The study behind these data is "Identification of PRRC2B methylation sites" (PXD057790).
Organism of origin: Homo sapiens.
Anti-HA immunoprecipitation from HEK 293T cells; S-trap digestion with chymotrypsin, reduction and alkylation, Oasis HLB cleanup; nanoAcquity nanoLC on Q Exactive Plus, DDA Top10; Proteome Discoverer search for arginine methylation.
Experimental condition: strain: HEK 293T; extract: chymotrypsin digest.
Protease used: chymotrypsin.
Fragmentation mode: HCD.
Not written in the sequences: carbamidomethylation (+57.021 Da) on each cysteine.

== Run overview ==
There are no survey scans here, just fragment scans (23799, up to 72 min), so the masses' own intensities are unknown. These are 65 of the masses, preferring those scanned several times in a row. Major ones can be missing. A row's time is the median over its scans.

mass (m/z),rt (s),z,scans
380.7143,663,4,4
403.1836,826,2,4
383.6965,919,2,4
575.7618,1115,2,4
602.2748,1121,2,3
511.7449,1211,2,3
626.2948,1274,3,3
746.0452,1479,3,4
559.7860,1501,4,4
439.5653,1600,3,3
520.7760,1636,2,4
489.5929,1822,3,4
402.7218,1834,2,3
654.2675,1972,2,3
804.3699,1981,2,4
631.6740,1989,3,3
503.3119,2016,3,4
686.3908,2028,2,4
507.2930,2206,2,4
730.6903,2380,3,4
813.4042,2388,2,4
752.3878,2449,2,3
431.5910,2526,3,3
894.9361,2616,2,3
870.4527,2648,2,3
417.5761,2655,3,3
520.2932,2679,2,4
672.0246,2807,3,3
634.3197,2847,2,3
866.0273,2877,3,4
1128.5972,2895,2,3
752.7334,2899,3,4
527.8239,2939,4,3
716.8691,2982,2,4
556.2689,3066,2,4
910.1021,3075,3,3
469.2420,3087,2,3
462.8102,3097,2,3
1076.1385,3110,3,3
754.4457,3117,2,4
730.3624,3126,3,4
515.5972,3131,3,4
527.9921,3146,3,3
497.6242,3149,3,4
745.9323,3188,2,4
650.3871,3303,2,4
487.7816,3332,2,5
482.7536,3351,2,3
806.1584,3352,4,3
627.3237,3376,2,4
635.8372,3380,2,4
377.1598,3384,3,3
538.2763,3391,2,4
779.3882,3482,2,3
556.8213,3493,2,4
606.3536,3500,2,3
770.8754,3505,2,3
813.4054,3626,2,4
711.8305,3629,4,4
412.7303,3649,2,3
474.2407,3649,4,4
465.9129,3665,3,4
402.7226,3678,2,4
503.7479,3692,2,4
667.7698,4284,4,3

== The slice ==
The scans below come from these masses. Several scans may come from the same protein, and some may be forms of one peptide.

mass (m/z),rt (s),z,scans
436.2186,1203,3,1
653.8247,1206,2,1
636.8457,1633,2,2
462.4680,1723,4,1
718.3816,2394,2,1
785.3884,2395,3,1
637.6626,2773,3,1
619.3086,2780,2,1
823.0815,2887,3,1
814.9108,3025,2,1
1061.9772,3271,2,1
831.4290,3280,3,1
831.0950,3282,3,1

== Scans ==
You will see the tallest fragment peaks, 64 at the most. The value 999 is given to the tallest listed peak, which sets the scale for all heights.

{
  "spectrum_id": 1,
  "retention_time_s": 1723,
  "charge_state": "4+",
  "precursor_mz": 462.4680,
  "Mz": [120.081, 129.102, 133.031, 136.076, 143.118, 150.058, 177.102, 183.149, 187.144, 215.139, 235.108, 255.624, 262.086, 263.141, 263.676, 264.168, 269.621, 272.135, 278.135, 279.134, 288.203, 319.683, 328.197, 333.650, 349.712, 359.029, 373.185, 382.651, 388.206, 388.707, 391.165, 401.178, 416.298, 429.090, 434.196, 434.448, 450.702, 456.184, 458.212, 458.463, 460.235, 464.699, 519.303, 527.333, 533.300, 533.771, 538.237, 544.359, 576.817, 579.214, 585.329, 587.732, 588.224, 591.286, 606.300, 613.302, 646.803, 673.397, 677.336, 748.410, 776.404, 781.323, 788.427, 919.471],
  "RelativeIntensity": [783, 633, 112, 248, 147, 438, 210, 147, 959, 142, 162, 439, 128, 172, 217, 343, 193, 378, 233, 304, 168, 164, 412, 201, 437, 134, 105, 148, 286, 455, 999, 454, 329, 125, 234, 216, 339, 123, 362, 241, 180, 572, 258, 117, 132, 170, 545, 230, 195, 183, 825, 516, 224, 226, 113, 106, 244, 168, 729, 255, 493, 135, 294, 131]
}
Peak identities:
- imm(F), 120.08
- y4-NH3^2+, 264.17
- b4^2+, 269.62
- b2, 272.14
- y2, 288.20
- y5-H2O^2+, 328.20
- b5^2+, 333.65
- a3, 373.19
- b6-NH3^2+, 382.65
- b6^2+, 391.17
- b3, 401.18
- y3, 416.30
- b7-NH3^2+, 456.18
- p-NH3^4+, 458.21
- p-NH3^4+ M+1, 458.46
- y7^2+, 460.24
- b7^2+, 464.70
- y4-NH3, 527.33
- y8^2+, 533.77
- b4, 538.24
- y4, 544.36
- b9-NH3^2+, 579.21
- b9^2+, 587.73
- y9^2+, 591.29
- y10-NH3^2+, 646.80
- y5, 673.40
- b6, 781.32
- y6, 788.43
- y7, 919.47
Peptide matches:
1. RDEHQDFMDEQKRL (confidence 99%)
From: Small ribosomal subunit protein mS33 (MRPS33, Q9Y291)

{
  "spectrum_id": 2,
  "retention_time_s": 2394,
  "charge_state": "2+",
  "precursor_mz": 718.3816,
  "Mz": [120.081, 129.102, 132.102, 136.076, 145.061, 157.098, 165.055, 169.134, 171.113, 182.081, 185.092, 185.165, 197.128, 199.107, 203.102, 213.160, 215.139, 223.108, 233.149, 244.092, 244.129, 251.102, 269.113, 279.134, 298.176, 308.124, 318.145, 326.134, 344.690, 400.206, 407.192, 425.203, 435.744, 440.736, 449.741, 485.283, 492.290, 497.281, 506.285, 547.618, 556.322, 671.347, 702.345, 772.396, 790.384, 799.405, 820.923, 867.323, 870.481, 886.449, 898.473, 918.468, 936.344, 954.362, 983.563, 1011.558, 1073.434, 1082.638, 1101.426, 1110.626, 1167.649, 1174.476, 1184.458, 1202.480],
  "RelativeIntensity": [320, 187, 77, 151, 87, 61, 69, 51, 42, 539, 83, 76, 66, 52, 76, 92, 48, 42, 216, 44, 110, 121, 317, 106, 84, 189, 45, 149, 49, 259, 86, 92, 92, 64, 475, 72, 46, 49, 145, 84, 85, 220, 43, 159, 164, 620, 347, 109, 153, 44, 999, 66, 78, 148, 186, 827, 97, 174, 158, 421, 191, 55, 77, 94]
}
Peak identities:
- internal VG-CO, 129.10
- imm(Y), 136.08
- internal GS, 145.06
- internal VG, 157.10
- internal VA, 171.11
- y1, 182.08
- internal VL-CO, 185.17
- internal VL, 213.16
- internal DQ, 244.09
- internal VGS, 244.13
- y2-H2O, 251.10
- y2, 269.11
- y3-H2O, 308.12
- y3, 326.13
- b7^2+, 400.21
- y4-H2O, 407.19
- y4, 425.20
- b8-H2O^2+, 440.74
- b8^2+, 449.74
- b4, 485.28
- b9-H2O^2+, 497.28
- b9^2+, 506.29
- b5, 556.32
- b6, 671.35
- b7, 799.41
- a8, 870.48
- b8, 898.47
- a9, 983.56
- b9, 1011.56
- a10, 1082.64
- b10, 1110.63
- b11, 1167.65
Peptide matches:
1. RQTVADQVLVGSY (confidence 99%)
From: Eukaryotic translation initiation factor 6 (EIF6, P56537)

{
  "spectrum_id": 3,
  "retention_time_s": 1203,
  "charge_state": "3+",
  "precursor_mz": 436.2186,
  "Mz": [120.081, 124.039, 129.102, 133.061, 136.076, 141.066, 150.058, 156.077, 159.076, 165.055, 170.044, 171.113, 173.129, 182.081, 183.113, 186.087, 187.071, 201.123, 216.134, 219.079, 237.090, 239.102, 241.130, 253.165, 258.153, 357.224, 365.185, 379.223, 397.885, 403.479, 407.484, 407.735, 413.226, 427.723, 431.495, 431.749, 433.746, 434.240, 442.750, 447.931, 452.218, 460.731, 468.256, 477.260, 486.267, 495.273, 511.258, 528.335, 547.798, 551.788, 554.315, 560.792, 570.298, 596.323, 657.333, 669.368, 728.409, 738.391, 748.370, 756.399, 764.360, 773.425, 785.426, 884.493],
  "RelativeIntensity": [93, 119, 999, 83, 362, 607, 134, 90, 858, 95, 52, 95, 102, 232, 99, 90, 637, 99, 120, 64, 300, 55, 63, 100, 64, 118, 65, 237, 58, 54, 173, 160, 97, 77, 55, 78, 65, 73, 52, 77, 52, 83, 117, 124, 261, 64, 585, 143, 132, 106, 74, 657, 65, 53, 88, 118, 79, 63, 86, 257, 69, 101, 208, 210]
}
Peak identities:
- y1, 150.06
- a2, 159.08
- b2, 187.07
- y2-H2O, 219.08
- y2, 237.09
- internal VTR, 357.22
- y3, 365.19
- y4, 452.22
- y8^2+, 460.73
- internal EVTR, 486.27
- y9^2+, 511.26
- y10-H2O^2+, 551.79
- y10^2+, 560.79
- b11-H2O^2+, 570.30
- y7, 764.36
Peptide matches:
1. GEVTRPTNSKSM (confidence 99%)
From: Small ribosomal subunit protein mS33 (MRPS33, Q9Y291)

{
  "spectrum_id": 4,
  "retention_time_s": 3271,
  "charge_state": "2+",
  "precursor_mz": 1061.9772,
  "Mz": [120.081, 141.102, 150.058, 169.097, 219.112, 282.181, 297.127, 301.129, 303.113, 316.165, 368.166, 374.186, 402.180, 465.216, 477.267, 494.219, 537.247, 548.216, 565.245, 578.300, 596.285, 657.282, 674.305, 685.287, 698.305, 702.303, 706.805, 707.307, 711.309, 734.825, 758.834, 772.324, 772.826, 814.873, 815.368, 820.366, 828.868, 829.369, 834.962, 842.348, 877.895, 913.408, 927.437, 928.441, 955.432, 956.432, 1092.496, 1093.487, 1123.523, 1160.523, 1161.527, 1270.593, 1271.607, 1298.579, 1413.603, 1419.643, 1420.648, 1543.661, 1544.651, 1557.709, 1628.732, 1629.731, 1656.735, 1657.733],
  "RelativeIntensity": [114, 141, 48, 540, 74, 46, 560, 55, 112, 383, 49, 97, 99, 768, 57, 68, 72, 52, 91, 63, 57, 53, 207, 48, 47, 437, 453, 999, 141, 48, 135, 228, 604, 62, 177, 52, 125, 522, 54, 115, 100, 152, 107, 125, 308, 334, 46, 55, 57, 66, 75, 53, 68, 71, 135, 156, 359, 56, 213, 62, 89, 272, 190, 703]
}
Peak identities: -
Peptide matches: no peptide assigned

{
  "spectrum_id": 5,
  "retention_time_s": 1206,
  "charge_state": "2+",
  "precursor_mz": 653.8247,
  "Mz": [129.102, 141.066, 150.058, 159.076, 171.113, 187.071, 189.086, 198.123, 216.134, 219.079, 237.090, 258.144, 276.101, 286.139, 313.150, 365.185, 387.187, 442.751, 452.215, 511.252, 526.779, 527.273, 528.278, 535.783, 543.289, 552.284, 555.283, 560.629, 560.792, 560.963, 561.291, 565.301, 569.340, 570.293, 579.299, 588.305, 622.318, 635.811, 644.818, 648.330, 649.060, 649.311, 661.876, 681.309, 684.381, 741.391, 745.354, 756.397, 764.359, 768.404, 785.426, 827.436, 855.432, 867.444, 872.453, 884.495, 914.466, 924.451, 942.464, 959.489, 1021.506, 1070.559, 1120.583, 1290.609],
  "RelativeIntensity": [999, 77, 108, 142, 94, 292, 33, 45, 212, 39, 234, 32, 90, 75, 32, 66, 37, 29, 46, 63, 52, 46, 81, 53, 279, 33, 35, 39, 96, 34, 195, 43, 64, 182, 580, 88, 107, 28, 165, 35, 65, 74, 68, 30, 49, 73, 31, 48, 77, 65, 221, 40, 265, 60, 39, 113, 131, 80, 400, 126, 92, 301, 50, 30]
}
The same neutral mass as scan 3, at another charge and at about the same time. Shared peaks include that scan's b2, y1, y2, y3, y4, y7 and y10^2+.
Peak identities:
- y1, 150.06
- a2, 159.08
- b2, 187.07
- internal SK-H2O, 198.12
- internal SK, 216.13
- y2-H2O, 219.08
- y2, 237.09
- a3, 258.14
- b3, 286.14
- internal PTN, 313.15
- y3, 365.19
- b4, 387.19
- y4, 452.22
- b10-H2O^2+, 526.78
- b10-NH3^2+, 527.27
- internal PTNSK, 528.28
- b10^2+, 535.78
- b5, 543.29
- y10-NH3^2+, 552.28
- y10^2+, 560.79
- b11-H2O^2+, 570.29
- b11^2+, 579.30
- p-H2O^2+, 644.82
- b7, 741.39
- y7, 764.36
- a8, 827.44
- b8, 855.43
- a9, 914.47
- b9-H2O, 924.45
- b9, 942.46
- y9, 1021.51
- b10, 1070.56
- y10, 1120.58
Peptide matches:
1. GEVTRPTNSKSM (confidence 99%)
From: Small ribosomal subunit protein mS33 (MRPS33, Q9Y291)

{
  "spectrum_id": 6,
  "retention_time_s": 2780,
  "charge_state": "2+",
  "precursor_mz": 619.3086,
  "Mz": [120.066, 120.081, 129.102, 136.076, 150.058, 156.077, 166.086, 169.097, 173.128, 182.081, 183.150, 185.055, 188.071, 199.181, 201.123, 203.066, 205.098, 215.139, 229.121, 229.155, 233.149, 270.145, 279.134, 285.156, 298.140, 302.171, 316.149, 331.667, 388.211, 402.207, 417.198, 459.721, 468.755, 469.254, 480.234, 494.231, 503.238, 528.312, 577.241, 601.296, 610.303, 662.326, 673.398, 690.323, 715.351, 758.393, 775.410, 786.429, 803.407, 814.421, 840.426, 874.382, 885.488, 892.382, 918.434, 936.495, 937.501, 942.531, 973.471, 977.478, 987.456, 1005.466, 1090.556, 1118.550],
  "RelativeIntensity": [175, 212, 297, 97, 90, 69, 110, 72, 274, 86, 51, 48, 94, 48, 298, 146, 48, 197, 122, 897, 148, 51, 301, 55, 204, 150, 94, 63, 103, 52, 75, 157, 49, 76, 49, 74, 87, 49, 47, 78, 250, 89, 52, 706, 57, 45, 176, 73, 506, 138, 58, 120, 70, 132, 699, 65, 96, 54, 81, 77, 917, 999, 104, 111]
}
Peak identities:
- y1, 120.07
- internal SL-CO, 173.13
- internal DS-H2O, 185.06
- internal SL, 201.12
- internal DS, 203.07
- y2-H2O, 215.14
- y2, 233.15
- internal DSL-H2O, 298.14
- y3-H2O, 302.17
- internal DSL, 316.15
- b7^2+, 402.21
- y4-H2O, 417.20
- b8^2+, 459.72
- b9-H2O^2+, 494.23
- b9^2+, 503.24
- b5, 577.24
- p-H2O^2+, 610.30
- a6, 662.33
- b6, 690.32
- a7, 775.41
- b7, 803.41
- b8, 918.43
- a9, 977.48
- b9-H2O, 987.46
- b9, 1005.47
- a10, 1090.56
- b10, 1118.55
Peptide matches:
1. SMRDSLIDSLT (confidence 99%)
From: Eukaryotic translation initiation factor 6 (EIF6, P56537)

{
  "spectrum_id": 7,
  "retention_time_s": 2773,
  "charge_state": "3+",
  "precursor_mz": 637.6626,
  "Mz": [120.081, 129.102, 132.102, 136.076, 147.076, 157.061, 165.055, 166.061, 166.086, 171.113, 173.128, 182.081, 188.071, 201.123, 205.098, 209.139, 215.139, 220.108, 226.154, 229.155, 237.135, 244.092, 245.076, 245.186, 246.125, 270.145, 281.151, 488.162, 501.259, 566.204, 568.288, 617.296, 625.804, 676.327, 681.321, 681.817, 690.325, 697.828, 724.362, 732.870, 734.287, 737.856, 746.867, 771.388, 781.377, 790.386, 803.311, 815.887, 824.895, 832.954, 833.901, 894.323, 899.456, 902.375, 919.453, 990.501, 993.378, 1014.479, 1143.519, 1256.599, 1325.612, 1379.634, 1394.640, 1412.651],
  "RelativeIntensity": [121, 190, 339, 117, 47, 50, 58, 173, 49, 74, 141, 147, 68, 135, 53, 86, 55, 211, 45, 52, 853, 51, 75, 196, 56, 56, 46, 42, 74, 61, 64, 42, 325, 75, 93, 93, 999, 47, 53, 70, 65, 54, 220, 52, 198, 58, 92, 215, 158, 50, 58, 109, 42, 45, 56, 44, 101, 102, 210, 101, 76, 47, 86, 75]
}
Peak identities:
- y1, 132.10
- internal SI-CO, 173.13
- internal SI, 201.12
- a2, 209.14
- internal PK, 226.15
- b2, 237.14
- internal DQ, 244.09
- internal ED, 245.08
- y2, 245.19
- internal EDQD, 488.16
- b10^2+, 568.29
- b11-NH3^2+, 617.30
- b11^2+, 625.80
- b12-H2O^2+, 681.32
- b12-NH3^2+, 681.82
- b12^2+, 690.33
- b13-H2O^2+, 737.86
- b13^2+, 746.87
- b14-H2O^2+, 781.38
- b14^2+, 790.39
- b15-H2O^2+, 824.90
- b15^2+, 833.90
- b12, 1379.63
Peptide matches:
1. VHPKTSIEDQDELSSLL (confidence 99%)
From: Eukaryotic translation initiation factor 6 (EIF6, P56537)

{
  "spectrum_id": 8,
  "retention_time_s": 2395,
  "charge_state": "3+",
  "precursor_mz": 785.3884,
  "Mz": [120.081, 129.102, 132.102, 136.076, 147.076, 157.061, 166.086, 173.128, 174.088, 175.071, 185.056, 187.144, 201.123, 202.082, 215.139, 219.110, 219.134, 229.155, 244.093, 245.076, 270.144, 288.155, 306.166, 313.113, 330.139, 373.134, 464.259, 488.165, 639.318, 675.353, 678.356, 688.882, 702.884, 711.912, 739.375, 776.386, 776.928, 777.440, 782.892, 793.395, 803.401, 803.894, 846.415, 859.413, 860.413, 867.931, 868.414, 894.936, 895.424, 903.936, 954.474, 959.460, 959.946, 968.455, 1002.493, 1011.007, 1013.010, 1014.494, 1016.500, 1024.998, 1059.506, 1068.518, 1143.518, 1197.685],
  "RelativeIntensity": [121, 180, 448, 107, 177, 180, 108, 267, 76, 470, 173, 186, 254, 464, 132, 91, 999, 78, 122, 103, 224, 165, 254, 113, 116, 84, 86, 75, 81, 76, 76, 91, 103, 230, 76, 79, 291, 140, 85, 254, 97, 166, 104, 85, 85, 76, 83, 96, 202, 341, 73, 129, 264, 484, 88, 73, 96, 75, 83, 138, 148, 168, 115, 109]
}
Peak identities:
- y1, 132.10
- internal SS-CO, 147.08
- internal SS-H2O, 157.06
- a2, 174.09
- internal SS, 175.07
- b2-NH3, 185.06
- y2-H2O, 201.12
- b2, 202.08
- y2, 219.13
- internal DQ, 244.09
- internal ED, 245.08
- y3-H2O, 288.16
- y3, 306.17
- b3-NH3, 313.11
- b3, 330.14
- internal EDQ, 373.13
- internal HPKT, 464.26
- internal EDQD, 488.17
- b8, 793.40
- b16^2+, 846.42
- b17-H2O^2+, 894.94
- b17-NH3^2+, 895.42
- b17^2+, 903.94
- b18-NH3^2+, 959.95
- b18^2+, 968.46
- y19^2+, 1013.01
- b19^2+, 1025.00
- b20-H2O^2+, 1059.51
- b20^2+, 1068.52
Peptide matches:
1. SNQGGLVHPKTSIEDQDELSSL (confidence 90%)
From: Eukaryotic translation initiation factor 6 (EIF6, P56537)

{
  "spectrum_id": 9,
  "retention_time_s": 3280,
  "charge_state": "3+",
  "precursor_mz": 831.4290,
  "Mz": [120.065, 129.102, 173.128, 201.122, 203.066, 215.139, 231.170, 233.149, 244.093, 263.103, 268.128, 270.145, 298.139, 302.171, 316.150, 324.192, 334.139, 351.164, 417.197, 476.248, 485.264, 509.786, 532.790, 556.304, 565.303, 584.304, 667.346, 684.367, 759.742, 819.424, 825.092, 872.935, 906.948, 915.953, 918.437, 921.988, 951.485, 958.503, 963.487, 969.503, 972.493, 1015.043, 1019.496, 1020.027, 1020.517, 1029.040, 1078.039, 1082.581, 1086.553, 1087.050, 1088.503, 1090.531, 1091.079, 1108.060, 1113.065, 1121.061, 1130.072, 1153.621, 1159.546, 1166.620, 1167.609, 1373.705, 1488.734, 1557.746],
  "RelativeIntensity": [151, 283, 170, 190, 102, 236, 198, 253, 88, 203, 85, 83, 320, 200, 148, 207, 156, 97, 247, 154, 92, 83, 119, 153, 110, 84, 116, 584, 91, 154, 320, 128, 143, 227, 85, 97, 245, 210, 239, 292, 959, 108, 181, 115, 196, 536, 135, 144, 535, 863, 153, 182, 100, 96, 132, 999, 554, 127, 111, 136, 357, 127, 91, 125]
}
Peak identities:
- y1, 120.07
- internal SL-CO, 173.13
- internal SL, 201.12
- internal DS, 203.07
- y2-H2O, 215.14
- y2, 233.15
- internal NE, 244.09
- b5-NH3^2+, 270.15
- internal DSL-H2O, 298.14
- y3-H2O, 302.17
- internal DSL, 316.15
- y4-H2O, 417.20
- b9-H2O^2+, 476.25
- b10-H2O^2+, 532.79
- b5, 556.30
- b6-NH3, 667.35
- b6, 684.37
- p-H2O^3+, 825.09
- b17-H2O^2+, 906.95
- b17^2+, 915.95
- b9-H2O, 951.49
- b18-H2O^2+, 963.49
- b9, 969.50
- b18^2+, 972.49
- b19-H2O^2+, 1020.03
- b19-NH3^2+, 1020.52
- b19^2+, 1029.04
- b20-NH3^2+, 1078.04
- b10, 1082.58
- b20^2+, 1086.55
- b20^2+ M+1, 1087.05
- b21-H2O^2+, 1121.06
- b21^2+, 1130.07
- b11, 1153.62
Peptide matches:
1. KLNEAQPSTIATSMRDSLIDSLT at M+1 (confidence 99%)
From: Eukaryotic translation initiation factor 6 (EIF6, P56537)

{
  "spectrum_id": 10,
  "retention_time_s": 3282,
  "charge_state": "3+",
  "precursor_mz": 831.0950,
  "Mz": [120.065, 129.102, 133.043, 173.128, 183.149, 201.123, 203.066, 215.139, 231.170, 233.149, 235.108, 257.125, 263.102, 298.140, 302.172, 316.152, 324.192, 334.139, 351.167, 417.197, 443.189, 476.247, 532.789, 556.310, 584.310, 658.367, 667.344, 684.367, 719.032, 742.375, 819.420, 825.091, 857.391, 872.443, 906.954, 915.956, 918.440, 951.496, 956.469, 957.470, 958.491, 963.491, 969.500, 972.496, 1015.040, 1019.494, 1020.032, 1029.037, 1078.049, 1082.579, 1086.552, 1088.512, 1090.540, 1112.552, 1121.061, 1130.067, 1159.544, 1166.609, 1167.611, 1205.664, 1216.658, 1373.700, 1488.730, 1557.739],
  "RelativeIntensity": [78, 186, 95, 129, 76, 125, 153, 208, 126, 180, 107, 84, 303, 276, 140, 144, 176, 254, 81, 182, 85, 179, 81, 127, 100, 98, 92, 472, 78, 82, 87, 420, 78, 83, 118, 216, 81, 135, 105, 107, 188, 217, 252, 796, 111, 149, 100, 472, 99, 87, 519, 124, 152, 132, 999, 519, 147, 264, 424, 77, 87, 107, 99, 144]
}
Relative to scan 6, this peptide measures about 1253.66 Da heavier. Shared peaks include that scan's y1 and y2. Shifted by that mass, divided by the ion's charge: scan 6's b7^2+ to 1029.04 (b19^2+ here), b8^2+ to 1086.55 (b20^2+ here), b9^2+ to 1130.07 (b21^2+ here).
Peak identities:
- y1, 120.07
- internal SL-CO, 173.13
- internal SL, 201.12
- internal DS, 203.07
- y2-H2O, 215.14
- y2, 233.15
- internal DSL-H2O, 298.14
- y3-H2O, 302.17
- internal DSL, 316.15
- y4-H2O, 417.20
- internal NEAQ, 443.19
- b9-H2O^2+, 476.25
- b10-H2O^2+, 532.79
- b5, 556.31
- b6-NH3, 667.34
- b6, 684.37
- p-H2O^3+, 825.09
- b16^2+, 872.44
- b17-H2O^2+, 906.95
- b17^2+, 915.96
- b9-H2O, 951.50
- b18-H2O^2+, 963.49
- b9, 969.50
- b18^2+, 972.50
- b19-H2O^2+, 1020.03
- b19^2+, 1029.04
- b10, 1082.58
- b20^2+, 1086.55
- b21-H2O^2+, 1121.06
- b21^2+, 1130.07
Peptide matches:
1. KLNEAQPSTIATSMRDSLIDSLT (confidence 99%)
From: Eukaryotic translation initiation factor 6 (EIF6, P56537)

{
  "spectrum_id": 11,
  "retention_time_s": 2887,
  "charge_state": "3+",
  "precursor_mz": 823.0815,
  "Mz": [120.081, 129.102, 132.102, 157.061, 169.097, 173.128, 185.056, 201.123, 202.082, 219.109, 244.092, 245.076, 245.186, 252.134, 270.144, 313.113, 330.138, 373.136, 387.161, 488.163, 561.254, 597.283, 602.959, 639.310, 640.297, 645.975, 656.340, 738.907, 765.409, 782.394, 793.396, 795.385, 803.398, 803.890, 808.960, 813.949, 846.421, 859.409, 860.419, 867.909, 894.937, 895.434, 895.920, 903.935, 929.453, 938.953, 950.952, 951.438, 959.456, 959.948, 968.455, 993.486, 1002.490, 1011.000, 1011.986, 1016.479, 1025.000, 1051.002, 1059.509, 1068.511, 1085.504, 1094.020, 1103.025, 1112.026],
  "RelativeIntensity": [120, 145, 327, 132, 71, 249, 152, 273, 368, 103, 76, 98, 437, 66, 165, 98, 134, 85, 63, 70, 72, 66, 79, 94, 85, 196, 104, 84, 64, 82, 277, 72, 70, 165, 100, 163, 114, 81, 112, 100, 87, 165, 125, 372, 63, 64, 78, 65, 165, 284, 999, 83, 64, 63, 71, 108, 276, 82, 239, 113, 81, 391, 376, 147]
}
Relative to scan 8, this peptide measures about 113.08 Da heavier. The peaks in common include that scan's b3, b8, b16^2+, b17^2+, b18^2+, b19^2+, b20^2+ and y1.
Peak identities:
- y1, 132.10
- internal SI-CO, 173.13
- b2-NH3, 185.06
- internal SI, 201.12
- b2, 202.08
- internal DQ, 244.09
- internal ED, 245.08
- y2, 245.19
- b3-NH3, 313.11
- b3, 330.14
- internal EDQ, 373.14
- b4, 387.16
- internal EDQD, 488.16
- b7-NH3, 639.31
- b7, 656.34
- b15^2+, 782.39
- b8, 793.40
- b16^2+, 846.42
- b17-H2O^2+, 894.94
- b17-H2O^2+ M+1, 895.43
- b17^2+, 903.94
- b18-H2O^2+, 959.46
- b18-NH3^2+, 959.95
- b18^2+, 968.46
- b19-NH3^2+, 1016.48
- b19^2+, 1025.00
- b20-H2O^2+, 1059.51
- b20^2+, 1068.51
- b21-H2O^2+, 1103.03
- b21^2+, 1112.03
Peptide matches:
1. SNQGGLVHPKTSIEDQDELSSLL (confidence 99%)
From: Eukaryotic translation initiation factor 6 (EIF6, P56537)

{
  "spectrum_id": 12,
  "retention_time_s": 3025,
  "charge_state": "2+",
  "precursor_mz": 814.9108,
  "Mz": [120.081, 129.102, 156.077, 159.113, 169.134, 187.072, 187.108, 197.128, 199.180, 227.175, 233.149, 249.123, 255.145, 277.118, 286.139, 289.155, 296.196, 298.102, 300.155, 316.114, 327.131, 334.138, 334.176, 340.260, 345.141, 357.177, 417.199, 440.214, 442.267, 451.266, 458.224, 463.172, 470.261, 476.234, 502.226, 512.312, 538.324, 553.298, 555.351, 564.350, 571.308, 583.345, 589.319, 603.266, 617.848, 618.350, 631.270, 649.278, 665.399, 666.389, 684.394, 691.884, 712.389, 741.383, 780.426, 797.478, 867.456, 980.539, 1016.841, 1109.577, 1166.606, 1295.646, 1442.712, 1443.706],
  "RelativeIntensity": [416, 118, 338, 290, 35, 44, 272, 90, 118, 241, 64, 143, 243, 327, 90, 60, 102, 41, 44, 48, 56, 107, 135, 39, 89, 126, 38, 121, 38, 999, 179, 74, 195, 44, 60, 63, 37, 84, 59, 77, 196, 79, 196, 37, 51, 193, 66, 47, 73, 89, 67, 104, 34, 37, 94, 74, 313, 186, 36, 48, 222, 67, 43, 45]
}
Peak identities:
- imm(F), 120.08
- y1, 156.08
- a2, 159.11
- internal PV-CO, 169.13
- internal EG, 187.07
- b2, 187.11
- internal PV, 197.13
- internal FE-CO, 249.12
- y2, 255.15
- internal FE, 277.12
- internal PVV, 296.20
- internal EGE-H2O, 298.10
- internal GEL, 300.16
- internal EGE, 316.11
- internal FEG, 334.14
- b3, 334.18
- internal LSDT, 417.20
- y4, 451.27
- b5-H2O, 502.23
- y5, 564.35
- b6-H2O, 631.27
- b6, 649.28
- y6, 665.40
- y7, 780.43
- y8, 867.46
- y9, 980.54
- y10, 1109.58
- y11, 1166.61
- y12, 1295.65
- y13, 1442.71
- y13 M+1, 1443.71
Peptide matches:
1. SVFEGELSDTIPVVH (confidence 99%)
From: Eukaryotic translation initiation factor 6 (EIF6, P56537)

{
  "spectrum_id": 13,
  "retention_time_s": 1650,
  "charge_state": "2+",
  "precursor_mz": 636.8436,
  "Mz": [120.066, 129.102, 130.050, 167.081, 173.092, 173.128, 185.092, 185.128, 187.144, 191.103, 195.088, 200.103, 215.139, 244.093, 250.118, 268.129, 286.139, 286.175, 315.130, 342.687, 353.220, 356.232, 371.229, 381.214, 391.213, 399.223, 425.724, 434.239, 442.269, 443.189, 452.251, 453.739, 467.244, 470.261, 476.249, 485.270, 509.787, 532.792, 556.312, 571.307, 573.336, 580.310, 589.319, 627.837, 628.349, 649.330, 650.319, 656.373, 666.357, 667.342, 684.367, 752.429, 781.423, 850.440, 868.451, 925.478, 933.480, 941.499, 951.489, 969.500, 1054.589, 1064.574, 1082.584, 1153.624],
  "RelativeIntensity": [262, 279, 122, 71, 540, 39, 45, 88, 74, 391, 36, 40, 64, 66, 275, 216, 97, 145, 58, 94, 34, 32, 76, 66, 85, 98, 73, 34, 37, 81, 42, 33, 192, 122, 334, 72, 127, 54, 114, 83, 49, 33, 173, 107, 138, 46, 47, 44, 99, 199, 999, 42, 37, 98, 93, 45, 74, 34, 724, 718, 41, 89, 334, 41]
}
Against scan 10, the neutral mass is about 1218.59 Da lighter. Shared peaks include scan 10's b5, b6, b9, b10 and y1.
Peak identities:
- y1, 120.07
- internal PS-H2O, 167.08
- y2-H2O, 173.09
- internal PS, 185.09
- internal IA, 185.13
- internal TI-CO, 187.14
- y2, 191.10
- internal AQ, 200.10
- internal TI, 215.14
- internal NE, 244.09
- internal PST-H2O, 268.13
- internal PST, 286.14
- y3-H2O, 286.18
- internal NEA, 315.13
- b6^2+, 342.69
- b3, 356.23
- b7^2+, 391.21
- internal PSTI, 399.22
- b8-H2O^2+, 425.72
- internal NEAQ, 443.19
- internal PSTIA, 470.26
- b9-H2O^2+, 476.25
- b4, 485.27
- b10-H2O^2+, 532.79
- b5, 556.31
- y6-H2O, 571.31
- y6, 589.32
- p-H2O^2+, 627.84
- a6, 656.37
- b6-H2O, 666.36
- b6-NH3, 667.34
- b6, 684.37
- b7, 781.42
- b8-H2O, 850.44
- b8, 868.45
- a9, 941.50
- b9-H2O, 951.49
- b9, 969.50
- a10, 1054.59
- b10-H2O, 1064.57
- b10, 1082.58
- b11, 1153.62
Peptide matches:
1. KLNEAQPSTIAT (confidence 99%)
From: Eukaryotic translation initiation factor 6 (EIF6, P56537)

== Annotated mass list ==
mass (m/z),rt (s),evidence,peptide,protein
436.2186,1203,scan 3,GEVTRPTNSKSM,MRPS33
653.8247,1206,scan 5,GEVTRPTNSKSM,MRPS33
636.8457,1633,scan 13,KLNEAQPSTIAT,EIF6
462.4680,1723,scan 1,RDEHQDFMDEQKRL,MRPS33
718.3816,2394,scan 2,RQTVADQVLVGSY,EIF6
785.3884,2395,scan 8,SNQGGLVHPKTSIEDQDELSSL,EIF6
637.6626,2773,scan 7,VHPKTSIEDQDELSSLL,EIF6
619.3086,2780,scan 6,SMRDSLIDSLT,EIF6
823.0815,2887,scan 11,SNQGGLVHPKTSIEDQDELSSLL,EIF6
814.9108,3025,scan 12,SVFEGELSDTIPVVH,EIF6
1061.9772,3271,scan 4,unassigned,-
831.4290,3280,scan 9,KLNEAQPSTIATSMRDSLIDSLT at M+1,EIF6
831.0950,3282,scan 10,KLNEAQPSTIATSMRDSLIDSLT,EIF6

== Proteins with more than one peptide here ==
- Scans 1, 3 and 5: 2 peptides of Small ribosomal subunit protein mS33 (MRPS33, Q9Y291). These scans cover residues 20-31 and 72-85 of its 106 residues.
- Scans 2, 6, 7, 8, 9, 10, 11, 12 and 13: 8 peptides of Eukaryotic translation initiation factor 6 (EIF6, P56537). These scans cover residues 36-50, 139-151, 155-177 and 223-245 of its 245 residues.